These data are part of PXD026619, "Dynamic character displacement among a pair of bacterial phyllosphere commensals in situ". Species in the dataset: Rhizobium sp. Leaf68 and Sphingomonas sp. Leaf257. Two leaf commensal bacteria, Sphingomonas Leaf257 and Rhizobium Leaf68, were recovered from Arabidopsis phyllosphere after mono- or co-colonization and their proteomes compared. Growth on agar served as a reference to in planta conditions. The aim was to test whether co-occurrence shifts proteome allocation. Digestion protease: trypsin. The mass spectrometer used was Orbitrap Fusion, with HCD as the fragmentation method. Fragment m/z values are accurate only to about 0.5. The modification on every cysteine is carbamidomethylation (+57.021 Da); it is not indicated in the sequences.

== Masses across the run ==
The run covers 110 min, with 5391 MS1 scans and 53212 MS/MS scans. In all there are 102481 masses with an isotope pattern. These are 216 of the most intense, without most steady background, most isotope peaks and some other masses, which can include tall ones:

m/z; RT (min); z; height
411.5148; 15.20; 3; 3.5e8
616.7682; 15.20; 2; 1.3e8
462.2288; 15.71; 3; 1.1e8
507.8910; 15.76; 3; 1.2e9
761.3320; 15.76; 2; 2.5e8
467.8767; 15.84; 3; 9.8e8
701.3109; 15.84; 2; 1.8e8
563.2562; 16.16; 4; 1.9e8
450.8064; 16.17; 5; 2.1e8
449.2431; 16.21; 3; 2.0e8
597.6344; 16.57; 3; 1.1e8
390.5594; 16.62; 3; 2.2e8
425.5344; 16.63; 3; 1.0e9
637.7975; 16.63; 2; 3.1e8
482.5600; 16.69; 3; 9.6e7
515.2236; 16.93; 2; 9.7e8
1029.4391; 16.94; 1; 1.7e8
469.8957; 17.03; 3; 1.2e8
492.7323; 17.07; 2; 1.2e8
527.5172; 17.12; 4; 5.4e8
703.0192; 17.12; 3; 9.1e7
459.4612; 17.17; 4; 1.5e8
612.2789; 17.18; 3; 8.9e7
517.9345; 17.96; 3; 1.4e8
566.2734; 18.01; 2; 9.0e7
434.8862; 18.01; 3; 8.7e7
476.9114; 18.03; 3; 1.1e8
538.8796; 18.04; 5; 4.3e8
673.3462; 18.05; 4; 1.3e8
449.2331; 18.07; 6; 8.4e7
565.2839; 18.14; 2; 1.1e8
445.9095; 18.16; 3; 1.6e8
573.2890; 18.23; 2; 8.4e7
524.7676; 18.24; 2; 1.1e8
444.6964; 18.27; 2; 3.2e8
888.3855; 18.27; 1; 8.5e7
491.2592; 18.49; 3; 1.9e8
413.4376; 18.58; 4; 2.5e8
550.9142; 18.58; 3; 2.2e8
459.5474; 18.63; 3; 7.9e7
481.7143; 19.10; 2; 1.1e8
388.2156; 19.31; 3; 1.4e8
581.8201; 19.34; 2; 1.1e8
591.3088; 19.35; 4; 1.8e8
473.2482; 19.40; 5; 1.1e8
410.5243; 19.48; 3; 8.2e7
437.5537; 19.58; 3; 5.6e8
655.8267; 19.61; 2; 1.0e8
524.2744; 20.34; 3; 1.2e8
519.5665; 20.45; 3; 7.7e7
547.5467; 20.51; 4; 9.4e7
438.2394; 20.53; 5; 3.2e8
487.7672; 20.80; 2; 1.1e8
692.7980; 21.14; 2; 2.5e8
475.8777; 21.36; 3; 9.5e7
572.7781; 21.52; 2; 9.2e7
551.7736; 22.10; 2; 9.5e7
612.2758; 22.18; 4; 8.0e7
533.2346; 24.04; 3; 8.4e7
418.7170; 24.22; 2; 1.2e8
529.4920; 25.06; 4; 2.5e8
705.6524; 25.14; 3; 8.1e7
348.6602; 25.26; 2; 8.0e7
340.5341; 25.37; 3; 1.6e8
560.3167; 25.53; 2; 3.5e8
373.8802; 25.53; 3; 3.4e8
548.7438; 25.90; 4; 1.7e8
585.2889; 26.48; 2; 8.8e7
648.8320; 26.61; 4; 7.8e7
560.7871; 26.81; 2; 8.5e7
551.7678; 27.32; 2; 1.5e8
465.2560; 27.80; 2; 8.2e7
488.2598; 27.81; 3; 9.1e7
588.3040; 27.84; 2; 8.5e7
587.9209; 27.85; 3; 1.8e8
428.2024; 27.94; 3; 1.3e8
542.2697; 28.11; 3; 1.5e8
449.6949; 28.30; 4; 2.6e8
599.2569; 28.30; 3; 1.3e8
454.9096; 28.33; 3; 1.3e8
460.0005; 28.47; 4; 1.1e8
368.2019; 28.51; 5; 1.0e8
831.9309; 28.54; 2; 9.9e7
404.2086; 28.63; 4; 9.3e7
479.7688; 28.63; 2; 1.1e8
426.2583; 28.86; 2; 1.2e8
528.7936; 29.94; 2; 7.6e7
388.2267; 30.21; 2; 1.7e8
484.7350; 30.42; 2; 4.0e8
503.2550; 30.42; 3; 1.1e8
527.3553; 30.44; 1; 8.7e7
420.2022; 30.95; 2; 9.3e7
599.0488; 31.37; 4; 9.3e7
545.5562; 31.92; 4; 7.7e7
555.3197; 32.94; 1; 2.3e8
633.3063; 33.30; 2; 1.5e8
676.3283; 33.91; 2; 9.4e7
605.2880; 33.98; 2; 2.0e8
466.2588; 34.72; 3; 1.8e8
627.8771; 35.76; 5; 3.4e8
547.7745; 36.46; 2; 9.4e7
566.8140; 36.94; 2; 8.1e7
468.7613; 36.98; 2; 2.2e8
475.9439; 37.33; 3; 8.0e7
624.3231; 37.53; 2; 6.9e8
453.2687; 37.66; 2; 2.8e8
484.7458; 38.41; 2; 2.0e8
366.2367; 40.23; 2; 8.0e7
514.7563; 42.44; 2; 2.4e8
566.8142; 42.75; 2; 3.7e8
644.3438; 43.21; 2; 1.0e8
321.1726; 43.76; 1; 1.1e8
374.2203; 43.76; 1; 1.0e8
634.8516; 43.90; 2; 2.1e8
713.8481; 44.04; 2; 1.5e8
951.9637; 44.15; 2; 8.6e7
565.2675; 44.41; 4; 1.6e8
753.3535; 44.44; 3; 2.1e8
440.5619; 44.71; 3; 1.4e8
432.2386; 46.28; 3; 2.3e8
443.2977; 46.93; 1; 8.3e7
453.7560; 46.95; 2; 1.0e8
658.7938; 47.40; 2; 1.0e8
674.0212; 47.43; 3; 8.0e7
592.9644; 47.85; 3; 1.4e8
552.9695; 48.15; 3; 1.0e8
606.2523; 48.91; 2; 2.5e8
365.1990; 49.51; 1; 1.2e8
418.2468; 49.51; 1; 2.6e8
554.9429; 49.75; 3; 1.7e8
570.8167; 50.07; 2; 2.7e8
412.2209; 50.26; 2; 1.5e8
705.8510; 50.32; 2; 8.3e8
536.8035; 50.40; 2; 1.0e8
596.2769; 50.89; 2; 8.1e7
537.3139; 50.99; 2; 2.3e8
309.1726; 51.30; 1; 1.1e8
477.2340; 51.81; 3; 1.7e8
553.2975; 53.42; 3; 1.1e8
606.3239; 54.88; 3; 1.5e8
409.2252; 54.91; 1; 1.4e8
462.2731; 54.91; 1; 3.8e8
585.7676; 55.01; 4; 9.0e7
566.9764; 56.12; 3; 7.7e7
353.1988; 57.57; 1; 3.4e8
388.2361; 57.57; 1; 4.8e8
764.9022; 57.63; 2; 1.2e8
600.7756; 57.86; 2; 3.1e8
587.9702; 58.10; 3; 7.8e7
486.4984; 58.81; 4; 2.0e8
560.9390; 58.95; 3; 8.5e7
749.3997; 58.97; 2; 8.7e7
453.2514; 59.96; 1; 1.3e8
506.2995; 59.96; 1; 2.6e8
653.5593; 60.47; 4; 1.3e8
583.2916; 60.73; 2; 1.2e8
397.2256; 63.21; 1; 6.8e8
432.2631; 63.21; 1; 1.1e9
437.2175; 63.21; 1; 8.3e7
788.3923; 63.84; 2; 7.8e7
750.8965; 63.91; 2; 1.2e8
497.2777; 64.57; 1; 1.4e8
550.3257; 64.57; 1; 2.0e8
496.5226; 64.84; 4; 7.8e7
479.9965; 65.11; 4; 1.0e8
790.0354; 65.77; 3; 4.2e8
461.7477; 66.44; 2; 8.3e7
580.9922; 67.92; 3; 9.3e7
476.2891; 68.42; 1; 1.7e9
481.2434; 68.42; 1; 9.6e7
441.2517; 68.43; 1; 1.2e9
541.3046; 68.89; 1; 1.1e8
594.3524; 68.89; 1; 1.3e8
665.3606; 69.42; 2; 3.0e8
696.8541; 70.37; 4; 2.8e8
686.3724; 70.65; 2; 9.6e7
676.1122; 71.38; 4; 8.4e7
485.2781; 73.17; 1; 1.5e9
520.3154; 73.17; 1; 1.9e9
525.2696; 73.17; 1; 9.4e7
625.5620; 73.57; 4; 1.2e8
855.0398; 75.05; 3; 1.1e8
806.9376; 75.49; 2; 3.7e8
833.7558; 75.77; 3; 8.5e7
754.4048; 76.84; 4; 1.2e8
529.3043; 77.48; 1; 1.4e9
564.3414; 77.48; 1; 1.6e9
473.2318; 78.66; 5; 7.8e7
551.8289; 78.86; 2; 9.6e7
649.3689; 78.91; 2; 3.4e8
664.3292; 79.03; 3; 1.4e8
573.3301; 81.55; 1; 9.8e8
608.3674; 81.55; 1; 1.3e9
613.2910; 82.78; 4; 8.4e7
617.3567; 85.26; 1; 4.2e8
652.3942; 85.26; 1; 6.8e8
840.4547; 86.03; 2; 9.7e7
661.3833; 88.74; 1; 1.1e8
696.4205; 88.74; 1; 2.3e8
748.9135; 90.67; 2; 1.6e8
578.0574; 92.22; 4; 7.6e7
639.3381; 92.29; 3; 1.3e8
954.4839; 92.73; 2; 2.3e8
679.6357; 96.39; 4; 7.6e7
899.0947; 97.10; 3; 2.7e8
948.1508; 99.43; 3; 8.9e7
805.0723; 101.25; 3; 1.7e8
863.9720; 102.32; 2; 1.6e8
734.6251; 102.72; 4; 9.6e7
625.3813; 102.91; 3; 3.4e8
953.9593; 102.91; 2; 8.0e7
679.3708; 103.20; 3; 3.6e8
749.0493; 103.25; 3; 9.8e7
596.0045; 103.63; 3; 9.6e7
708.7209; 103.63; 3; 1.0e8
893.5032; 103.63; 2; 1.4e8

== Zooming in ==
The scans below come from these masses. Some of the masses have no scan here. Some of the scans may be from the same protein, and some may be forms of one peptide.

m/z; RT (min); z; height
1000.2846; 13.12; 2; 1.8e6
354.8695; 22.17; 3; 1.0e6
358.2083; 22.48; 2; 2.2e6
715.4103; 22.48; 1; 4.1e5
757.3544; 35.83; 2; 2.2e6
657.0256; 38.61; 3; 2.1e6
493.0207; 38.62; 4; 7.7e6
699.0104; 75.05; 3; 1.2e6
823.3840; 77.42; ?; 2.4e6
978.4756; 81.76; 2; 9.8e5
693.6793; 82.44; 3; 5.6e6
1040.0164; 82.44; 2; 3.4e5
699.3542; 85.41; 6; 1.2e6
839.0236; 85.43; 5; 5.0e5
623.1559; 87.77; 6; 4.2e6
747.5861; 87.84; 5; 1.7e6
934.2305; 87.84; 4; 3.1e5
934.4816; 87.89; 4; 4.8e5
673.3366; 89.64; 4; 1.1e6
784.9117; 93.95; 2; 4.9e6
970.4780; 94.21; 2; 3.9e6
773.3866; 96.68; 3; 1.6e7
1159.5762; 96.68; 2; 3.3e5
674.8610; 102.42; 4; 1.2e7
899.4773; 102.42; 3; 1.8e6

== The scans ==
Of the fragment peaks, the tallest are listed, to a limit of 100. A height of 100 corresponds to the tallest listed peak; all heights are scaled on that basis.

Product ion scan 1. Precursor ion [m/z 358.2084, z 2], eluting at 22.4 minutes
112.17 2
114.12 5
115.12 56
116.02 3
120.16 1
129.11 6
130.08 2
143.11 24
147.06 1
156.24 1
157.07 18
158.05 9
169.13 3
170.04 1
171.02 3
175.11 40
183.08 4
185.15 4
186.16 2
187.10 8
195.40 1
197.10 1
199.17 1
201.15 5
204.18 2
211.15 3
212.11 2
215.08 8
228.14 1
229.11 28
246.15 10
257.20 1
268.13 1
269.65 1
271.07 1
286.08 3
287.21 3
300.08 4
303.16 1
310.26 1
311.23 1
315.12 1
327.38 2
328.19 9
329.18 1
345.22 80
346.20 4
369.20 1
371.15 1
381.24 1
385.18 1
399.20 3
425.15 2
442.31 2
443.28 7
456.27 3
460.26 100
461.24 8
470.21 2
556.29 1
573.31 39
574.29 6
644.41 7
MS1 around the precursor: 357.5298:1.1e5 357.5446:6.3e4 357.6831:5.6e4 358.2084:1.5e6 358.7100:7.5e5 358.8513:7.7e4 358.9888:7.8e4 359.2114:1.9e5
Peptide candidates: {"AAIDVAR": "high", "AALDVAR": "very low"}
These differ only by I and L, which have the same mass.
From: a variant or close relative of Adenosine kinase (N4G62_02060, A0ABU5LM72, Sphingomonas sanguinis)
Labelled peaks under the best match: 115.12 is a2 | 143.11 is b2 | 157.07 is y1-H2O | 175.11 is y1 | 229.11 is y2-NH3 | 246.15 is y2 | 328.19 is y3-NH3 | 345.22 is y3 | 443.28 is y4-NH3 | 460.26 is y4 | 461.24 is y4 13C | 573.31 is y5 | 574.29 is y5 13C | 644.41 is y6

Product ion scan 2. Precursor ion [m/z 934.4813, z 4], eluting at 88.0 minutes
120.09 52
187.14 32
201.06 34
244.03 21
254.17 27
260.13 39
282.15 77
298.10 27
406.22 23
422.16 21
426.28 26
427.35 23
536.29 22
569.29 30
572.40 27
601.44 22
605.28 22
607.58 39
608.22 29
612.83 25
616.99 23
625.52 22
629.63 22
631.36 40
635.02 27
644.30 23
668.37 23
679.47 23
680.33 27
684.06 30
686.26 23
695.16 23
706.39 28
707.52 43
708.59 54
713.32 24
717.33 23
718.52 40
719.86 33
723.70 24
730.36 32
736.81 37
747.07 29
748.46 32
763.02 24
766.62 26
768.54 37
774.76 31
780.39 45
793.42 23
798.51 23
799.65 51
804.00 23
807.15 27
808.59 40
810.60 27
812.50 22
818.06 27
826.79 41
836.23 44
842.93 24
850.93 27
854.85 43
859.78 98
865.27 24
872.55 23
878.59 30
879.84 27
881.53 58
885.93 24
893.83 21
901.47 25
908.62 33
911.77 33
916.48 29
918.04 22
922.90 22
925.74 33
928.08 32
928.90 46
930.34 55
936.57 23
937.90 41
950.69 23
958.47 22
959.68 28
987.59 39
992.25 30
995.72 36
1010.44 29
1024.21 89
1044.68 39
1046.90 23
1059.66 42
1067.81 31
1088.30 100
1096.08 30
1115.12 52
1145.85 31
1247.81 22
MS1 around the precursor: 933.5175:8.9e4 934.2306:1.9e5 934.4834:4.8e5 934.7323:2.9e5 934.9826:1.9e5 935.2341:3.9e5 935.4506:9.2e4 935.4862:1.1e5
Peptide candidates: {"VTVPAHPVDKVVDTTGAGDLFAAGFLYGQTHGHDLK isolated at M+1": "very high"}
From: Adenosine kinase (N4G62_02060, A0ABU5LM72, Sphingomonas sanguinis)
Labelled peaks: 120.09 is immonium F | 201.06 is b2 | 260.13 is y2 | 569.29 is y5 | 572.40 is b11 2+ | 605.28 is b6 | 635.02 is y11 2+ | 679.47 is b13 2+ | 706.39 is y6 | 707.52 is b21 3+ | 708.59 is y12 2+ | 780.39 is b15 2+ | 916.48 is b9 | 995.72 is y18 2+ | 1010.44 is b30 3+ | 1024.21 is y19 2+ | 1044.68 is b10 | 1059.66 is y20 2+ | 1088.30 is y21 2+ | 1096.08 is b22 2+ | 1145.85 is y33 3+

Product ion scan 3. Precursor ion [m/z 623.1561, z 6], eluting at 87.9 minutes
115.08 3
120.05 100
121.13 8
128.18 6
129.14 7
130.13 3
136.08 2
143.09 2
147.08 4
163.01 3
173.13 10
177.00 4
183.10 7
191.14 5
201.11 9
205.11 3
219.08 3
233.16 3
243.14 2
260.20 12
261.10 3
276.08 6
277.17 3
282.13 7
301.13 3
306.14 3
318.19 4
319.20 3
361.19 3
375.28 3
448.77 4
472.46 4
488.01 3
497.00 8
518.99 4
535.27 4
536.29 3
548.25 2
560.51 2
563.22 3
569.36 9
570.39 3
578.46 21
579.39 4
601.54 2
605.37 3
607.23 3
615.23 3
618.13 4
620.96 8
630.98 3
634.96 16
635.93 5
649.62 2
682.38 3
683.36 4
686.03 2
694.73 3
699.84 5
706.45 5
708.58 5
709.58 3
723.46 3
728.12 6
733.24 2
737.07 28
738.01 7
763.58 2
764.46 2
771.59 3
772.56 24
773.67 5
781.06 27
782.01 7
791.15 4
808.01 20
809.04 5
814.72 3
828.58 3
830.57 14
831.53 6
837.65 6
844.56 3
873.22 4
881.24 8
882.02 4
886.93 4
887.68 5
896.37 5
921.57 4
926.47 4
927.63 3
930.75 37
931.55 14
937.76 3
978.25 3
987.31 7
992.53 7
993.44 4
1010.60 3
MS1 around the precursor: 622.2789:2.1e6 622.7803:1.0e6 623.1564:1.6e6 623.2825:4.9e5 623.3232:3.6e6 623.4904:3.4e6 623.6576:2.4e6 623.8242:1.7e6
Peptide candidates: {"VTVPAHPVDKVVDTTGAGDLFAAGFLYGQTHGHDLK": "very high"}
From: Adenosine kinase (N4G62_02060, A0ABU5LM72, Sphingomonas sanguinis)
Labelled peaks: 120.05 is immonium F | 136.08 is immonium Y | 147.08 is y1 | 173.13 is a2 | 201.11 is b2 | 260.20 is y2 | 375.28 is y3 | 497.00 is y9 2+ | 569.36 is y5 | 570.39 is y5 13C | 578.46 is y10 2+ | 605.37 is b6 | 620.96 is b19 3+ | 634.96 is y11 2+ | 706.45 is y6 | 737.07 is y13 2+ | 772.56 is y14 2+ | 808.01 is y15 2+ | 930.75 is b19 2+ | 992.53 is y9 | 993.44 is y9 13C

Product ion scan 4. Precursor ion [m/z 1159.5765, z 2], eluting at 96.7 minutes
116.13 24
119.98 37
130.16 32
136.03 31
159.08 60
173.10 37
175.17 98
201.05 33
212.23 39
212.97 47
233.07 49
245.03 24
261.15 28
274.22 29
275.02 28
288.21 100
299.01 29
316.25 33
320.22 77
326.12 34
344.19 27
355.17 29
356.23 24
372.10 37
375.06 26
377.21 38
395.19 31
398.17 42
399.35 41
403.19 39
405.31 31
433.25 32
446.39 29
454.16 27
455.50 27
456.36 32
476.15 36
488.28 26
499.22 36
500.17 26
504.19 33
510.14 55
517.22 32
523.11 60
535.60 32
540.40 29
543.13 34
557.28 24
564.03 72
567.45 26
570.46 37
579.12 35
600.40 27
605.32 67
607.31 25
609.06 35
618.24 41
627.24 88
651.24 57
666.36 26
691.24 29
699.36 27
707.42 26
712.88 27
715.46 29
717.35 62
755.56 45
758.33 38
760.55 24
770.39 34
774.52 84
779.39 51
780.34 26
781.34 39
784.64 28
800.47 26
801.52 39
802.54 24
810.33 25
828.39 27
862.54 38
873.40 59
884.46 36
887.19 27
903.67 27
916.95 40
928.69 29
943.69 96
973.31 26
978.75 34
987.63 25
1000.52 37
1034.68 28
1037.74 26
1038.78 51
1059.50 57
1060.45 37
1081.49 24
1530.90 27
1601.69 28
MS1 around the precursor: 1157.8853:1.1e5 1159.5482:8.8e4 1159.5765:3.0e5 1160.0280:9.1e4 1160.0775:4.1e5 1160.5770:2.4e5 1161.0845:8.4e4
Peptide candidates: {"TAFIGQVADDQLGEVFSHDIR": "very high"}
From: Adenosine kinase (N4G62_02060, A0ABU5LM72, Sphingomonas sanguinis)
Labelled peaks: 119.98 is immonium F | 173.10 is b2 | 175.17 is y1 | 288.21 is y2 | 320.22 is b3 | 403.19 is y3 | 433.25 is b4 | 540.40 is y4 | 600.40 is b6-H2O | 618.24 is b6 | 627.24 is y5 | 699.36 is b7-H2O | 717.35 is b7 | 760.55 is a8 | 770.39 is b8-H2O | 774.52 is y6 | 801.52 is y14 2+ | 873.40 is y7 | 903.67 is b9 | 943.69 is y17 2+ | 1059.50 is y9 | 1060.45 is y9 13C | 1530.90 is y13 | 1601.69 is y14

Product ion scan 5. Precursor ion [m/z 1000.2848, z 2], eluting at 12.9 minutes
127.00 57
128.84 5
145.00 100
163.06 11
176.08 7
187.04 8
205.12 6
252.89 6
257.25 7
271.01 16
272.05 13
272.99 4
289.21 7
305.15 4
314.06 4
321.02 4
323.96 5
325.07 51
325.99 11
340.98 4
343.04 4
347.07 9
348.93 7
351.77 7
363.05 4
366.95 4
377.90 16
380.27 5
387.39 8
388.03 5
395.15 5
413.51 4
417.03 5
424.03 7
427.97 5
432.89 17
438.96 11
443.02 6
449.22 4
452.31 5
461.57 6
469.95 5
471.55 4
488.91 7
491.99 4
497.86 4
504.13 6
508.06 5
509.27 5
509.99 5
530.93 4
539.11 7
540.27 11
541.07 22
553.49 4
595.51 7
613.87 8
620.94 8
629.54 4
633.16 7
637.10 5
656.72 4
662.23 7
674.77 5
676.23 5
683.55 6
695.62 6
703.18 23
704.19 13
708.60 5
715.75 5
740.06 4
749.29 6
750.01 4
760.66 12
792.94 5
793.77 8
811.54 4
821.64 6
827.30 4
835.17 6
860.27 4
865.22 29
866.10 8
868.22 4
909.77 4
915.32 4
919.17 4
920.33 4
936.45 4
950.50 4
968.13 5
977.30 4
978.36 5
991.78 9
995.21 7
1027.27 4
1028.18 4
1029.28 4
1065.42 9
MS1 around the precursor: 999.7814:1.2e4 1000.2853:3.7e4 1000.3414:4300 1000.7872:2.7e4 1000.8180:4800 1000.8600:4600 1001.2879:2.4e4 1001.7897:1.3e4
Peptide candidates: unidentified

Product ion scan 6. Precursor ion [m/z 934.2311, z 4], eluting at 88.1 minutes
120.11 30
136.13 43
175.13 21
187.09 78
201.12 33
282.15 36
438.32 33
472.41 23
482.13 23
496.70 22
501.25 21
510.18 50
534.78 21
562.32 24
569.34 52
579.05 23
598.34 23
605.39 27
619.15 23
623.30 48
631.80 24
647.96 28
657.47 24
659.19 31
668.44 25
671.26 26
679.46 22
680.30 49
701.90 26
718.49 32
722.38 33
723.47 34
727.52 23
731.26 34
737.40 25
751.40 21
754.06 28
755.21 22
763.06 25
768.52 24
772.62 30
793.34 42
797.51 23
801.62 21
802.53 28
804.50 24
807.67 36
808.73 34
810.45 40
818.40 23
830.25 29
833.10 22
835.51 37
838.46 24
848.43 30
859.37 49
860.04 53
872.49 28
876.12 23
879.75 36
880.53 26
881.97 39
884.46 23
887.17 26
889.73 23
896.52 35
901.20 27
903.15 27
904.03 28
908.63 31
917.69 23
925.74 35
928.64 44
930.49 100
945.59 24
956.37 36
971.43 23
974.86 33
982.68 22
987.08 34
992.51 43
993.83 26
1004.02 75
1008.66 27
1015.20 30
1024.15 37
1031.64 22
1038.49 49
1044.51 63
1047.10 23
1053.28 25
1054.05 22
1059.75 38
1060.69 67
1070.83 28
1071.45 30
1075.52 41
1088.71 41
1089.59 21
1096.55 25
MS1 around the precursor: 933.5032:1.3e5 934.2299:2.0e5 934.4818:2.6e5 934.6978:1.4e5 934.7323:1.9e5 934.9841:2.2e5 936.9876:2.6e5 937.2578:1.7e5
Same neutral mass as scan 3, at another charge and at about the same time. The peaks in common include that scan's b2, b6, b19 2+, y5 and y9.
Peptide candidates: {"VTVPAHPVDKVVDTTGAGDLFAAGFLYGQTHGHDLK": "very high"}
From: Adenosine kinase (N4G62_02060, A0ABU5LM72, Sphingomonas sanguinis)
Labelled peaks: 120.11 is immonium F | 136.13 is immonium Y | 201.12 is b2 | 569.34 is y5 | 605.39 is b6 | 679.46 is b13 2+ | 731.26 is b22 3+ | 793.34 is y23 3+ | 801.62 is b8 | 807.67 is y7 | 930.49 is b19 2+ | 987.08 is b20 2+ | 992.51 is y9 | 1024.15 is y19 2+ | 1044.51 is b10 | 1059.75 is y20 2+ | 1060.69 is b21 2+ | 1096.55 is b22 2+

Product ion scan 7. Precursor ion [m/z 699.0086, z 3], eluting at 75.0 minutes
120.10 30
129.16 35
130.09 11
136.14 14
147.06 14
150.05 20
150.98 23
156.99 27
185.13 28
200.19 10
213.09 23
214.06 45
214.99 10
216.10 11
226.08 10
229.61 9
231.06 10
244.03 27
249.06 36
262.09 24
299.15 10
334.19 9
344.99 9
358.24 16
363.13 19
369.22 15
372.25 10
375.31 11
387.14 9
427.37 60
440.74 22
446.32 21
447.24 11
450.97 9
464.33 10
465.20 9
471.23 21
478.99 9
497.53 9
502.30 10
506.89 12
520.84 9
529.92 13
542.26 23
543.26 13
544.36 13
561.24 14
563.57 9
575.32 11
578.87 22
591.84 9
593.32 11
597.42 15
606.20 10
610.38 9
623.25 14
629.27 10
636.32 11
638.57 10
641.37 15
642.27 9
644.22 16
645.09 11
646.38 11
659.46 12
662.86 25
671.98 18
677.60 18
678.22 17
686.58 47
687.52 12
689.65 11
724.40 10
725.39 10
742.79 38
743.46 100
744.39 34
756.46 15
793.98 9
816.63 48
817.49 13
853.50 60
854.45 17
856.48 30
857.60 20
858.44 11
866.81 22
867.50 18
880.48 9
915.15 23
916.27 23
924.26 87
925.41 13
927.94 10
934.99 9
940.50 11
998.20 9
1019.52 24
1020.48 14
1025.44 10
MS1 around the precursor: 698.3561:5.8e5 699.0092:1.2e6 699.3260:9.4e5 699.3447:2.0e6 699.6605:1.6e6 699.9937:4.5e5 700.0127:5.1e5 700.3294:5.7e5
Peptide candidates: {"TM(+15.99)NTFLGASHYLPAEALDK": "very high"}
From: Adenosine kinase (N4G62_02060, A0ABU5LM72, Sphingomonas sanguinis)
Labelled peaks: 120.10 is immonium F | 129.16 is y1-H2O | 136.14 is immonium Y | 147.06 is y1 | 231.06 is b2-H2O | 249.06 is b2 | 262.09 is y2 | 363.13 is b3 | 375.31 is y3 | 446.32 is y4 | 575.32 is y5 | 578.87 is y10 2+ | 629.27 is y6-NH3 | 646.38 is y6 | 686.58 is y13 2+ | 724.40 is b6 | 742.79 is y14 2+ | 743.46 is y7 | 744.39 is y7 13C | 816.63 is y15 2+ | 856.48 is y8 | 857.60 is y8 13C | 924.26 is y17 2+ | 1019.52 is y9 | 1020.48 is y9 13C

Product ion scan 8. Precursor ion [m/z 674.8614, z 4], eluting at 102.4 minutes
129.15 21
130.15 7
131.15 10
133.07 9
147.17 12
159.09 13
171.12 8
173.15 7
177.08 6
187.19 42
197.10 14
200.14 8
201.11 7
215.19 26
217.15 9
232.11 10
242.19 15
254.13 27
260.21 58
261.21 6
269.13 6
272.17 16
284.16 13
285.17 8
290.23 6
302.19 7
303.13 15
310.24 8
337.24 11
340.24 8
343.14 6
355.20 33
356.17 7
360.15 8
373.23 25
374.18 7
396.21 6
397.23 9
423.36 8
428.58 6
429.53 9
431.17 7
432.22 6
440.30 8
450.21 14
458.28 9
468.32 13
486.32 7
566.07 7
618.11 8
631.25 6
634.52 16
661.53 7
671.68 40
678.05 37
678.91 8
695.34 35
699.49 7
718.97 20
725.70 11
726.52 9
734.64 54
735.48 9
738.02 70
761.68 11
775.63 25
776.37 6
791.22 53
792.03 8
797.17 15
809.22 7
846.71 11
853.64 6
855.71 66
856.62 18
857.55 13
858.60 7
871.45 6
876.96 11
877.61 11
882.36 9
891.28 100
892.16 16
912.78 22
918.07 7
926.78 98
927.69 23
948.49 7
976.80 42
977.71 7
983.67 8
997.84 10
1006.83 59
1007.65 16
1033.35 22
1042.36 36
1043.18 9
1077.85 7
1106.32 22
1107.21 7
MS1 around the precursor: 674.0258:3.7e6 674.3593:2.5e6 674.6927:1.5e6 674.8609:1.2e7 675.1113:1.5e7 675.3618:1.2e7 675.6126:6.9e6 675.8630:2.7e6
Peptide candidates: {"ASLTLGAACAAEIISHFGARPQVDLK": "very high"}
From: Adenosine kinase (N4G62_02060, A0ABU5LM72, Sphingomonas sanguinis)
Labelled peaks: 129.15 is y1-H2O | 147.17 is y1 | 159.09 is b2 | 242.19 is y2-H2O | 260.21 is y2 | 272.17 is b3 | 355.20 is b4-H2O | 356.17 is b4-H2O 13C | 373.23 is b4 | 374.18 is b4 13C | 428.58 is y7 2+ | 468.32 is b5-H2O | 486.32 is b5 | 566.07 is y10 2+ | 634.52 is y11 2+ | 671.68 is y18 3+ or b14 2+ | 678.05 is y12 2+ | 695.34 is y19 3+ | 699.49 is y6 | 718.97 is y20 3+ | 734.64 is y13 2+ | 738.02 is y21 3+ | 791.22 is y14 2+ | 855.71 is y7 or y15 2+ | 891.28 is y16 2+ | 912.78 is b19-H2O 2+ | 926.78 is y8 or y17 2+ | 983.67 is y9 | 1006.83 is y18 2+ | 1042.36 is y19 2+ | 1077.85 is y20 2+ | 1106.32 is y21 2+

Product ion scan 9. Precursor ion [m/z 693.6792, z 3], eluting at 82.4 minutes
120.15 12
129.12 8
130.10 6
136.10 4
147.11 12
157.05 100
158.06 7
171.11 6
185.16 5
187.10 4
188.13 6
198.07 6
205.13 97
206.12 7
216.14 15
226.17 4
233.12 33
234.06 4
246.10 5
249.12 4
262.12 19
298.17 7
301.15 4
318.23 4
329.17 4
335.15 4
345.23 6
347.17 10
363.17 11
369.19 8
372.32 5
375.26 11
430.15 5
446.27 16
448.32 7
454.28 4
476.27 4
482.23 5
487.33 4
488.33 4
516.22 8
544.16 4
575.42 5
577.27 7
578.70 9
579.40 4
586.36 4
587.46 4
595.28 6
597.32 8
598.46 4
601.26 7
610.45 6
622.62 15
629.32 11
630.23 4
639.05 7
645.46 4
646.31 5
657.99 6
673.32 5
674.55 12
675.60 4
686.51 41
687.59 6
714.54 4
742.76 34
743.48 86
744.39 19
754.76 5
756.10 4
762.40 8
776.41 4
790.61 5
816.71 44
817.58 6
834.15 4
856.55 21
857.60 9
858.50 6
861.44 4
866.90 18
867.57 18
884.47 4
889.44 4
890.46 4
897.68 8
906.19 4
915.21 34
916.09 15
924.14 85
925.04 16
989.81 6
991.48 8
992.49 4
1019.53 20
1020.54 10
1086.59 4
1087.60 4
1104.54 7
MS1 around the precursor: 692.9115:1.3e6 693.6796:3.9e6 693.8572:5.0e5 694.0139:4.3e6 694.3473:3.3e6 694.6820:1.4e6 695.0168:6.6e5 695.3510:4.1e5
Relative to scan 7, the neutral mass is about 15.99 Da lighter. Shared peaks include that scan's y6, y7, y8, y9, y13 2+, y14 2+, y15 2+ and y17 2+. Shifted by that mass: scan 7's b2 to 233.12, b3 to 347.17.
Peptide candidates: {"TMNTFLGASHYLPAEALDK": "very high"}
From: Adenosine kinase (N4G62_02060, A0ABU5LM72, Sphingomonas sanguinis)
Labelled peaks: 120.15 is immonium F | 129.12 is y1-H2O | 136.10 is immonium Y | 147.11 is y1 | 205.13 is a2 | 233.12 is b2 | 262.12 is y2 | 329.17 is b3-H2O | 347.17 is b3 | 375.26 is y3 | 430.15 is b4-H2O | 446.27 is y4 | 448.32 is b4 | 575.42 is y5 | 577.27 is b5-H2O | 578.70 is y10 2+ or y16 3+ | 595.28 is b5 | 622.62 is y11 2+ | 629.32 is y6-NH3 | 630.23 is y6-NH3 13C | 646.31 is y6 | 657.99 is y12 2+ | 686.51 is y13 2+ | 742.76 is y14 2+ | 743.48 is y7 | 744.39 is y7 13C | 816.71 is y15 2+ | 856.55 is y8 | 857.60 is y8 13C | 866.90 is y16 2+ | 915.21 is y17-H2O 2+ | 924.14 is y17 2+ | 1019.53 is y9 | 1020.54 is y9 13C

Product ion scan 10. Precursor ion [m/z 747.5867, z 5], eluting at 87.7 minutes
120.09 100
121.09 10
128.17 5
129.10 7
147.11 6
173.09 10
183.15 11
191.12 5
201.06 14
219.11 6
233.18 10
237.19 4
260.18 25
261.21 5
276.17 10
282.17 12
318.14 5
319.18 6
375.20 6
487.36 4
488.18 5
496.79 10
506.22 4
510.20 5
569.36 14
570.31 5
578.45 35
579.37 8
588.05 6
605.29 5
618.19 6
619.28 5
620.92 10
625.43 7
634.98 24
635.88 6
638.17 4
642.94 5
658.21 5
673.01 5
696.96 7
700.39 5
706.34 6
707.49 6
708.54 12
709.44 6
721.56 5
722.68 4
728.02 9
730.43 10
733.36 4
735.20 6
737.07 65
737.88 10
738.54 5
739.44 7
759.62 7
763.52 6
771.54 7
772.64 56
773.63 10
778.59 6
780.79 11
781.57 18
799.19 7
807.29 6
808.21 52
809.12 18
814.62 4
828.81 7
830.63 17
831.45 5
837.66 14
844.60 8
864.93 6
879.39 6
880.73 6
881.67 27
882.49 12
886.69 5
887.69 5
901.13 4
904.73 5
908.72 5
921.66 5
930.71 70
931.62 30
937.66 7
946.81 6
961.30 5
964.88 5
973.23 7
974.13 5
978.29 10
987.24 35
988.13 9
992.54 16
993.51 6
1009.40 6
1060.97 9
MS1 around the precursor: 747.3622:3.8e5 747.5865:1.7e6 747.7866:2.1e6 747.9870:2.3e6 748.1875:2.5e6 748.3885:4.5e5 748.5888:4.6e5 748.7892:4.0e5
Same neutral mass as scan 6, in a different charge state and at about the same time. The peaks in common include scan 6's b2, b6, b19 2+, b20 2+, b21 2+, y5, y7 and y9.
Peptide candidates: {"VTVPAHPVDKVVDTTGAGDLFAAGFLYGQTHGHDLK": "very high"}
From: Adenosine kinase (N4G62_02060, A0ABU5LM72, Sphingomonas sanguinis)
Labelled peaks: 120.09 is immonium F | 147.11 is y1 | 173.09 is a2 | 183.15 is b2-H2O | 201.06 is b2 | 260.18 is y2 | 282.17 is b3-H2O | 375.20 is y3 | 496.79 is y9 2+ | 569.36 is y5 | 570.31 is y5 13C | 578.45 is y10 2+ | 605.29 is b6 | 620.92 is b19 3+ | 634.98 is y11 2+ | 706.34 is y6 | 708.54 is y12 2+ | 737.07 is y13 2+ | 772.64 is y14 2+ | 780.79 is b15 2+ | 807.29 is y7 | 808.21 is y15 2+ | 881.67 is y16 2+ | 930.71 is b19 2+ | 987.24 is b20 2+ | 992.54 is y9 | 993.51 is y9 13C | 1060.97 is b21 2+

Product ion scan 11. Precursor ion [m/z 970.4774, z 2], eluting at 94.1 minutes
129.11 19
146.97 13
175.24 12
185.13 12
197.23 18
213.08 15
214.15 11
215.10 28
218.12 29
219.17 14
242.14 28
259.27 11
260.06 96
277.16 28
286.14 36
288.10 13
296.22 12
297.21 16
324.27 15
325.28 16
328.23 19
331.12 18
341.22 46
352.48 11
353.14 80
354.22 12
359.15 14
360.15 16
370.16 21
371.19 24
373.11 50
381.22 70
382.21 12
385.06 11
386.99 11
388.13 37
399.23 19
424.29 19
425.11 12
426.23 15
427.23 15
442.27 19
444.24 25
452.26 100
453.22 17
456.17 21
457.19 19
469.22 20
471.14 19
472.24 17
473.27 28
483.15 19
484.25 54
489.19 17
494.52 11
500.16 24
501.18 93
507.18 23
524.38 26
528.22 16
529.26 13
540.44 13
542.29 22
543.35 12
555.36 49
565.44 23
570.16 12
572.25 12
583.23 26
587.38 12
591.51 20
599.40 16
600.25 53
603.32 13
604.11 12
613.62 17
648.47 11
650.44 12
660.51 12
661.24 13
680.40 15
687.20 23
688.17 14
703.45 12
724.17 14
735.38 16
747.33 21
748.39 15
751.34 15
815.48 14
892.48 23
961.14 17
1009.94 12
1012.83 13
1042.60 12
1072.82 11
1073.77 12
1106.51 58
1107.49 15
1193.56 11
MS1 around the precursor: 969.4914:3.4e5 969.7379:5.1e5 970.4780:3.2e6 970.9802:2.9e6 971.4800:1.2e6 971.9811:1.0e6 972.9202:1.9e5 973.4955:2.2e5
Peptide candidates: {"GAMQLVFSPEEADALYAK": "very high"}
From: Adenosine kinase (N4G62_02060, A0ABU5LM72, Sphingomonas sanguinis)
Labelled peaks: 129.11 is b2 or y1-H2O | 146.97 is y1 | 218.12 is y2 | 242.14 is b3-H2O | 260.06 is b3 | 360.15 is a4 | 370.16 is b4-H2O | 371.19 is b4-NH3 | 381.22 is y3 | 382.21 is y3 13C | 388.13 is b4 | 473.27 is a5 | 483.15 is b5-H2O | 484.25 is b5-NH3 | 501.18 is b5 | 565.44 is y5 | 572.25 is a6 | 583.23 is b6-NH3 | 600.25 is b6 | 680.40 is y6 | 747.33 is b7 | 751.34 is y7 | 1106.51 is y10 | 1107.49 is y10 13C | 1193.56 is y11

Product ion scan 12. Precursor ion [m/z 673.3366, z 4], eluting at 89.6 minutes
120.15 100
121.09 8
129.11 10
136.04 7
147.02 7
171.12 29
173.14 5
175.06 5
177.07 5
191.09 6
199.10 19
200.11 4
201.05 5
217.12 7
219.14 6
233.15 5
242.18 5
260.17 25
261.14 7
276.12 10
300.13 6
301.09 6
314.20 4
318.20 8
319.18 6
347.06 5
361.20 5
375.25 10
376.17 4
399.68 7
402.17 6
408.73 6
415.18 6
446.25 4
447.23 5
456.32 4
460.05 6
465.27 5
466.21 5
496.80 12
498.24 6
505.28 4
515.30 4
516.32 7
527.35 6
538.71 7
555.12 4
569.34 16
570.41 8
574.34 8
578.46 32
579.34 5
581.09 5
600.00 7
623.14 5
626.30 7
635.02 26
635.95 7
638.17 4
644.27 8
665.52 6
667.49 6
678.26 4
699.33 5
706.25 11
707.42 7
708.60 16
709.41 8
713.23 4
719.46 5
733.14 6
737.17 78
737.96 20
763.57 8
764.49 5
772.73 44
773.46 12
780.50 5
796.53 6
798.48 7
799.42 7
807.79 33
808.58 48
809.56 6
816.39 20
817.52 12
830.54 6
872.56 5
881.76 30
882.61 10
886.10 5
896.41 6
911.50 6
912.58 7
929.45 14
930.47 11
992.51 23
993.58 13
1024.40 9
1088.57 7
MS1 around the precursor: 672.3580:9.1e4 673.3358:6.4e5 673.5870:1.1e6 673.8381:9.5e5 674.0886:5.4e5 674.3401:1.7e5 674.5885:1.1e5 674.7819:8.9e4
Compared with scan 3, the neutral mass is about 1043.58 Da lighter. Recurring here: that scan's y5, y6, y9, y9 2+, y10 2+, y11 2+, y13 2+ and y15 2+.
Peptide candidates: {"VVDTTGAGDLFAAGFLYGQTHGHDLK": "very high"}
From: Adenosine kinase (N4G62_02060, A0ABU5LM72, Sphingomonas sanguinis)
Labelled peaks: 120.15 is immonium F | 129.11 is y1-H2O | 136.04 is immonium Y | 147.02 is y1 | 171.12 is a2 | 199.10 is b2 | 242.18 is y2-H2O | 260.17 is y2 | 314.20 is b3 | 375.25 is y3 | 415.18 is b4 | 496.80 is y9 2+ | 498.24 is b5-H2O | 516.32 is b5 | 569.34 is y5 | 570.41 is y5 13C | 574.34 is b12 2+ | 578.46 is y10 2+ | 635.02 is y11 2+ | 644.27 is b7 | 706.25 is y6 | 708.60 is y12 2+ | 737.17 is y13 2+ | 772.73 is y14 2+ or b23 3+ | 807.79 is y15 2+ | 816.39 is b9 | 817.52 is b9 13C | 881.76 is y16 2+ | 911.50 is b10-H2O | 929.45 is b10 | 992.51 is y9 | 993.58 is y9 13C | 1024.40 is y19 2+

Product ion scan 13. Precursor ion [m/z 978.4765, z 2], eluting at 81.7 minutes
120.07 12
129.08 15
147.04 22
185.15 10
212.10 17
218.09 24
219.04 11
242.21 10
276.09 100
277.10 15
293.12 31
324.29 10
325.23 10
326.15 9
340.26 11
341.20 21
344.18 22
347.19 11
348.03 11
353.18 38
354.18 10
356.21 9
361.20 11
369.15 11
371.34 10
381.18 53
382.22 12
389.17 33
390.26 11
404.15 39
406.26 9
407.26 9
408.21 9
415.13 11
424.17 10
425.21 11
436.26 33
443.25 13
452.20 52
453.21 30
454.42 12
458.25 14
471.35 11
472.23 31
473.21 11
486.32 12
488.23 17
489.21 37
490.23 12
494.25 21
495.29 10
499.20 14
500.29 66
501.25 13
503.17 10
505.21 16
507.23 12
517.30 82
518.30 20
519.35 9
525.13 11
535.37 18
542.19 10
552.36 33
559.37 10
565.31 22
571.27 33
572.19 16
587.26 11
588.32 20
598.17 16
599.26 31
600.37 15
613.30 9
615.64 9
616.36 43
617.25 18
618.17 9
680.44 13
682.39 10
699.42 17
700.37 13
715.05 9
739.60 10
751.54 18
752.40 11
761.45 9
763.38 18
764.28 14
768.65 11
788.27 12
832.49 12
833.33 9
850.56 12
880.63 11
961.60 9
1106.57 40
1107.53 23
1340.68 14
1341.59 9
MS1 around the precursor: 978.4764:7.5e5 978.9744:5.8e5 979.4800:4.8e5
Compared with scan 11, this peptide measures about 16.00 Da heavier. Shared peaks include that scan's y1, y2, y3, y5, y6 and y10. Moved by the same mass: that scan's b3 to 276.09, b4 to 404.15, b5 to 517.30, b6 to 616.36, b7 to 763.38.
Peptide candidates: {"GAM(+15.99)QLVFSPEEADALYAK": "very high"}
From: Adenosine kinase (N4G62_02060, A0ABU5LM72, Sphingomonas sanguinis)
Labelled peaks: 120.07 is immonium F | 129.08 is b2 | 147.04 is y1 | 218.09 is y2 | 276.09 is b3 | 381.18 is y3 | 382.22 is y3 13C | 404.15 is b4 | 489.21 is a5 | 494.25 is y4 | 499.20 is b5-H2O | 500.29 is b5-NH3 | 501.25 is b5-NH3 13C | 505.21 is y9 2+ | 517.30 is b5 | 518.30 is b5 13C | 565.31 is y5 | 588.32 is a6 | 599.26 is b6-NH3 | 600.37 is b6-NH3 13C | 616.36 is b6 | 617.25 is b6 13C | 680.44 is y6 | 763.38 is b7 | 1106.57 is y10 | 1107.53 is y10 13C | 1340.68 is y12 | 1341.59 is y12 13C

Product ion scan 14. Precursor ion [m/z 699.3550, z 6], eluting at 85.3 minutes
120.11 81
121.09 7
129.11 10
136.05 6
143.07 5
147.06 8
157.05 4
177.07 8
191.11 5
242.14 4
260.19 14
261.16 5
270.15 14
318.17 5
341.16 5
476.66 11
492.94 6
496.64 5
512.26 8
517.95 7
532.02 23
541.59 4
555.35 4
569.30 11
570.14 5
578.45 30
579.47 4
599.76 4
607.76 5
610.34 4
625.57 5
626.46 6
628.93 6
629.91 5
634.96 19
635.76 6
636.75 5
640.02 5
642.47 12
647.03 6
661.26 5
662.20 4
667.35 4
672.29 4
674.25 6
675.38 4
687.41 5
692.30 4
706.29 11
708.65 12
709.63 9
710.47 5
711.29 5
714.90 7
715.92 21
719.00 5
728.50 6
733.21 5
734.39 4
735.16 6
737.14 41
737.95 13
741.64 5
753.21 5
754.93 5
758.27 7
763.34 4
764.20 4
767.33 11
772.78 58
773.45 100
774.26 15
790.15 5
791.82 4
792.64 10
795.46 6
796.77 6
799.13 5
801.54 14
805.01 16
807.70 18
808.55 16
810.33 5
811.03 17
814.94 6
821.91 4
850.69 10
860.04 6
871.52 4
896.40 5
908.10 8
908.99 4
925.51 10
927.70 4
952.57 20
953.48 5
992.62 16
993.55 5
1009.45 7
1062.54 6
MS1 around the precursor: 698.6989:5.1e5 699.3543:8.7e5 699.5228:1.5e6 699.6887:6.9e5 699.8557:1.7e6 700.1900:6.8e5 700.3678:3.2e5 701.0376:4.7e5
Against scan 10, the neutral mass is about 457.19 Da heavier. Recurring here: that scan's y5, y6, y9, y10 2+, y11 2+, y12 2+, y13 2+ and y14 2+. Shifted by that mass, divided by the ion's charge: scan 10's b6 to 1062.54 (b10 here), b19 3+ to 773.45 (b23 3+ here).
Peptide candidates: {"GDERVTVPAHPVDKVVDTTGAGDLFAAGFLYGQTHGHDLK": "very high"}
From: Adenosine kinase (N4G62_02060, A0ABU5LM72, Sphingomonas sanguinis)
Labelled peaks: 120.11 is immonium F | 129.11 is y1-H2O | 136.05 is immonium Y | 147.06 is y1 | 260.19 is y2 | 512.26 is y4 | 532.02 is b10 2+ | 569.30 is y5 | 570.14 is y5 13C | 578.45 is y10 2+ | 634.96 is y11 2+ | 706.29 is y6 | 708.65 is y12 2+ | 715.92 is b21 3+ | 737.14 is y13 2+ | 772.78 is y14 2+ | 773.45 is b23 3+ | 811.03 is b24 3+ | 850.69 is b16 2+ | 908.10 is b17 2+ | 925.51 is b9 | 992.62 is y9 | 993.55 is y9 13C | 1062.54 is b10

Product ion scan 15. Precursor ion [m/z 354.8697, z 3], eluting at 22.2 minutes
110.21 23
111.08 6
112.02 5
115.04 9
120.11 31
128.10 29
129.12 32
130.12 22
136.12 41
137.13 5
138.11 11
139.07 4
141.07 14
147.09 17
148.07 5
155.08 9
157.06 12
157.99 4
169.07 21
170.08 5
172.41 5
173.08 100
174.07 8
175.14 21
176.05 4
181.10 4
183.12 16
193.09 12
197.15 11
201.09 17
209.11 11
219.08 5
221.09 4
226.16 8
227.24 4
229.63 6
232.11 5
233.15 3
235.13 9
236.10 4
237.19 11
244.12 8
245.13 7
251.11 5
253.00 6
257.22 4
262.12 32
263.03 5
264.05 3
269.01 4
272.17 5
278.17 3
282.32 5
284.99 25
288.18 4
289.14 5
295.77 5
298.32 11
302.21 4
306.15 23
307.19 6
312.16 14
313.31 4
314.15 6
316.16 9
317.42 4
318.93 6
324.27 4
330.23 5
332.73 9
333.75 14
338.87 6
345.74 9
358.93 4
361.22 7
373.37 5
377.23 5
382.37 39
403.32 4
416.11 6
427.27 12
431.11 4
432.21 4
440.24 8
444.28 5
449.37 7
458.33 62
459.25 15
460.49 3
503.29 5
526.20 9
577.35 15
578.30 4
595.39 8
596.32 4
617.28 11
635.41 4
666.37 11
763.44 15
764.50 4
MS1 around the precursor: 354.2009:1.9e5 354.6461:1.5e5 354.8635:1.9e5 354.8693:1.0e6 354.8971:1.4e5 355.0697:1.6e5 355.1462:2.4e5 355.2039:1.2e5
Peptide candidates: {"VTVPAHPVDK": "very high"}
From: Adenosine kinase (N4G62_02060, A0ABU5LM72, Sphingomonas sanguinis)
Labelled peaks: 129.12 is y1-H2O | 147.09 is y1 | 173.08 is a2 | 183.12 is b2-H2O | 201.09 is b2 | 235.13 is b5 2+ | 244.12 is y2-H2O | 262.12 is y2 | 272.17 is a3 | 298.32 is y5 2+ | 333.75 is y6 2+ | 361.22 is y3 | 382.37 is y7 2+ | 458.33 is y4 | 459.25 is y4 13C | 595.39 is y5 | 666.37 is y6 | 763.44 is y7 | 764.50 is y7 13C

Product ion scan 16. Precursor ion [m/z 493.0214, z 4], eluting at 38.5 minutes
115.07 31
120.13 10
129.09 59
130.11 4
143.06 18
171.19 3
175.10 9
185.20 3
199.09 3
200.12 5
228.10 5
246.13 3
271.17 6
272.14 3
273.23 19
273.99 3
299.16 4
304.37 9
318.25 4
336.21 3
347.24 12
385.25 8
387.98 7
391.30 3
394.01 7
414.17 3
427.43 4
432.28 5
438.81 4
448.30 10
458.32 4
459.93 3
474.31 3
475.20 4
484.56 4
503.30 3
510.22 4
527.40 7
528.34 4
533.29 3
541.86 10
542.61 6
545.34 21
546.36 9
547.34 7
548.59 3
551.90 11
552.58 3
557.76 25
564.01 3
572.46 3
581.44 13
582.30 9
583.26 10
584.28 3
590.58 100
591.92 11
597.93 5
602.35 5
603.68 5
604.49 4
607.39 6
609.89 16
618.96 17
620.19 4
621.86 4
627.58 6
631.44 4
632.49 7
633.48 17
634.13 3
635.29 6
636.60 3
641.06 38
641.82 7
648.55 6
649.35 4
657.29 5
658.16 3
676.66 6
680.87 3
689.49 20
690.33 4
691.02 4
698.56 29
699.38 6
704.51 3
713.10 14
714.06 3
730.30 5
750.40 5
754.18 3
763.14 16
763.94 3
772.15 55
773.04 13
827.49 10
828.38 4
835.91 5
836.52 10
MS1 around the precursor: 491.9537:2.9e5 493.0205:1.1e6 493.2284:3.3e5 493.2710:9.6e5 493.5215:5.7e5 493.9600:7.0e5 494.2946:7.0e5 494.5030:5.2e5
Peptide candidates: {"AAGVKFDTPVRPGQPTTAR": "very high"}
From: a variant or close relative of Adenosine kinase (N4G62_02060, A0ABU5LM72, Sphingomonas sanguinis)
Labelled peaks: 115.07 is a2 | 120.13 is immonium F | 143.06 is b2 | 175.10 is y1 | 200.12 is b3 | 246.13 is y2 | 273.23 is y5 2+ | 299.16 is b4 | 347.24 is y3 | 448.30 is y4 | 541.86 is y10 2+ or b16 3+ | 545.34 is y5 | 546.36 is y5 13C | 557.76 is y15 3+ | 581.44 is y11-H2O 2+ | 590.58 is y11 2+ | 609.89 is y17 3+ | 633.48 is y18 3+ | 641.06 is y12 2+ | 689.49 is b7 or y13-H2O 2+ | 698.56 is y13 2+ | 713.10 is b14 2+ | 763.14 is y14-H2O 2+ | 772.15 is y14 2+ | 827.49 is y8 | 828.38 is y8 13C

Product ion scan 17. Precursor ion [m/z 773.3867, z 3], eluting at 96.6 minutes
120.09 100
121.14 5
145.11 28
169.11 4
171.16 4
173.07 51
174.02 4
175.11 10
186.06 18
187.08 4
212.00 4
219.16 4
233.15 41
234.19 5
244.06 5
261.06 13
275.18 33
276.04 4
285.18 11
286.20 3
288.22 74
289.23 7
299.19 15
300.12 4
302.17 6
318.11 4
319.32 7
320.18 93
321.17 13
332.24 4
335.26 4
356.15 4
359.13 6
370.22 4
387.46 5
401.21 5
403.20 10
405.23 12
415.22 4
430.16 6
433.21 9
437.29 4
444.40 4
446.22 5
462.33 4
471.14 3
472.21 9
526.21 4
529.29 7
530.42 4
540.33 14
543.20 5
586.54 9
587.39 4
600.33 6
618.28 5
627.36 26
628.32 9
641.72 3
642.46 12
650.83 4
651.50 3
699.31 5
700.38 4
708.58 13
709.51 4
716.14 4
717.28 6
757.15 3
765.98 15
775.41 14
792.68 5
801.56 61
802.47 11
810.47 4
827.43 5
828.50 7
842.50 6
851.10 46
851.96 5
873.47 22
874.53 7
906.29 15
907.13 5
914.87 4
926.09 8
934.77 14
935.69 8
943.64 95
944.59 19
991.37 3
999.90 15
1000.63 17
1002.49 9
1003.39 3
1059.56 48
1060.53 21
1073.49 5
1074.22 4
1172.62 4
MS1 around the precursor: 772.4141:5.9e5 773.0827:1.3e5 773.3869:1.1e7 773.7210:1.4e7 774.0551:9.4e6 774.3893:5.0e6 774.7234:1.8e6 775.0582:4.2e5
Same neutral mass as scan 4, at another charge and at about the same time. Shared peaks include scan 4's y2, y3, y4, y5, y7, y9, y14 2+ and y17 2+.
Peptide candidates: {"TAFIGQVADDQLGEVFSHDIR": "very high"}
From: Adenosine kinase (N4G62_02060, A0ABU5LM72, Sphingomonas sanguinis)
Labelled peaks: 120.09 is immonium F | 145.11 is a2 | 173.07 is b2 | 175.11 is y1 | 288.22 is y2 | 302.17 is b3-H2O | 320.18 is b3 | 403.20 is y3 | 405.23 is a4 | 415.22 is b4-H2O | 433.21 is b4 | 472.21 is b5-H2O | 540.33 is y4 | 600.33 is b6-H2O | 618.28 is b6 | 627.36 is y5 | 628.32 is y5 13C | 650.83 is y11 2+ | 708.58 is y12 2+ | 765.98 is y13 2+ | 801.56 is y14 2+ | 851.10 is y15 2+ | 873.47 is y7 | 874.53 is y7 13C | 943.64 is y17 2+ | 999.90 is y18 2+ | 1002.49 is y8 | 1003.39 is y8 13C | 1059.56 is y9 | 1060.53 is y9 13C | 1172.62 is y10

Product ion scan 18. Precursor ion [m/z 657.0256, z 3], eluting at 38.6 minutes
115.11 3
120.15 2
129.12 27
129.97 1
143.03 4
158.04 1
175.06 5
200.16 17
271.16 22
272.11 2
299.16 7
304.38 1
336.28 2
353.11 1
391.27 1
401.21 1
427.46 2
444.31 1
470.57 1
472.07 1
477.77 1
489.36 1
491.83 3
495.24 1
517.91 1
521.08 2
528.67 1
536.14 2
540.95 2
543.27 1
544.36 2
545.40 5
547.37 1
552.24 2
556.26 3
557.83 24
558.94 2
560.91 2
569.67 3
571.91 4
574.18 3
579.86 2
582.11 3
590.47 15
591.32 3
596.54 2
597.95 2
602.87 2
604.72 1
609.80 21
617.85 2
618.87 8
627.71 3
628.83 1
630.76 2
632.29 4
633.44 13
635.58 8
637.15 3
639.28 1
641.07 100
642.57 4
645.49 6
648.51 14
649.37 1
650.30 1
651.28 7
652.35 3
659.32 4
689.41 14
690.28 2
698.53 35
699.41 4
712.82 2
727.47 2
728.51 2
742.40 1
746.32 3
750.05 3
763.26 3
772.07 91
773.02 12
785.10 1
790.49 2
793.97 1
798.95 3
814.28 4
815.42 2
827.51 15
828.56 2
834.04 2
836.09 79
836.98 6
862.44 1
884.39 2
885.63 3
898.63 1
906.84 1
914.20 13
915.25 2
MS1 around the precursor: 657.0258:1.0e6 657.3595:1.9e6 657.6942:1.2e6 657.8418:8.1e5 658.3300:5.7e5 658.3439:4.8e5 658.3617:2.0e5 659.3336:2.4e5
The same neutral mass as scan 16, at another charge and at about the same time. Recurring here: scan 16's y8, y11 2+, y12 2+, y13 2+, y14 2+, y15 3+, y17 3+ and y18 3+.
Peptide candidates: {"AAGVKFDTPVRPGQPTTAR": "very high"}
From: a variant or close relative of Adenosine kinase (N4G62_02060, A0ABU5LM72, Sphingomonas sanguinis)
Labelled peaks: 115.11 is a2 | 143.03 is b2 | 200.16 is b3 | 299.16 is b4 | 545.40 is y5 | 557.83 is y15 3+ | 571.91 is b11 2+ | 590.47 is y11 2+ | 609.80 is y17 3+ | 633.44 is y18 3+ | 641.07 is y12 2+ | 689.41 is b7 | 690.28 is b7 13C | 698.53 is y13 2+ | 772.07 is y14 2+ | 790.49 is b8 | 827.51 is y8 | 828.56 is y8 13C | 836.09 is y15 2+ | 885.63 is y16 2+ | 914.20 is y17 2+

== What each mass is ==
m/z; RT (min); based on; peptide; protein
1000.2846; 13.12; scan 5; unknown; -
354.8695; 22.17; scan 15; VTVPAHPVDK; Adenosine kinase (A0ABU5LM72)
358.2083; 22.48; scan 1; AAIDVAR; a variant or close relative of Adenosine kinase (A0ABU5LM72)
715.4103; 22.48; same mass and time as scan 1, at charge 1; AAIDVAR; a variant or close relative of Adenosine kinase (A0ABU5LM72)
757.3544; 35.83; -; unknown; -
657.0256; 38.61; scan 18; AAGVKFDTPVRPGQPTTAR; a variant or close relative of Adenosine kinase (A0ABU5LM72)
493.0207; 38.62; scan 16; AAGVKFDTPVRPGQPTTAR; a variant or close relative of Adenosine kinase (A0ABU5LM72)
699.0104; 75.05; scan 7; TM(+15.99)NTFLGASHYLPAEALDK; Adenosine kinase (A0ABU5LM72)
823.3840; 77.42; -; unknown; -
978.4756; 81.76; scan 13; GAM(+15.99)QLVFSPEEADALYAK; Adenosine kinase (A0ABU5LM72)
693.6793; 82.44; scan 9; TMNTFLGASHYLPAEALDK; Adenosine kinase (A0ABU5LM72)
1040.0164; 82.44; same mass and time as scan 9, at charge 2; TMNTFLGASHYLPAEALDK; Adenosine kinase (A0ABU5LM72)
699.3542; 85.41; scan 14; GDERVTVPAHPVDKVVDTTGAGDLFAAGFLYGQTHGHDLK; Adenosine kinase (A0ABU5LM72)
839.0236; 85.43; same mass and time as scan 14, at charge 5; GDERVTVPAHPVDKVVDTTGAGDLFAAGFLYGQTHGHDLK; Adenosine kinase (A0ABU5LM72)
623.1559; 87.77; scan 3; VTVPAHPVDKVVDTTGAGDLFAAGFLYGQTHGHDLK; Adenosine kinase (A0ABU5LM72)
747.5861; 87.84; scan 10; VTVPAHPVDKVVDTTGAGDLFAAGFLYGQTHGHDLK; Adenosine kinase (A0ABU5LM72)
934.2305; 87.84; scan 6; VTVPAHPVDKVVDTTGAGDLFAAGFLYGQTHGHDLK; Adenosine kinase (A0ABU5LM72)
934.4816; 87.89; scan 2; VTVPAHPVDKVVDTTGAGDLFAAGFLYGQTHGHDLK isolated at M+1; Adenosine kinase (A0ABU5LM72)
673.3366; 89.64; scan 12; VVDTTGAGDLFAAGFLYGQTHGHDLK; Adenosine kinase (A0ABU5LM72)
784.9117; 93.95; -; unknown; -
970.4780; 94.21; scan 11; GAMQLVFSPEEADALYAK; Adenosine kinase (A0ABU5LM72)
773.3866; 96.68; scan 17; TAFIGQVADDQLGEVFSHDIR; Adenosine kinase (A0ABU5LM72)
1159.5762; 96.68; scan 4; TAFIGQVADDQLGEVFSHDIR; Adenosine kinase (A0ABU5LM72)
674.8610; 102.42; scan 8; ASLTLGAACAAEIISHFGARPQVDLK; Adenosine kinase (A0ABU5LM72)
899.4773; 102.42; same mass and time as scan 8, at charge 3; ASLTLGAACAAEIISHFGARPQVDLK; Adenosine kinase (A0ABU5LM72)

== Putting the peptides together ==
- Scans 1, 2, 3, 4, 6, 7, 8, 9, 10, 11, 12, 13, 14, 15, 16, 17 and 18: 10 peptides of Adenosine kinase (N4G62_02060, A0ABU5LM72, Sphingomonas sanguinis) or of its close relatives.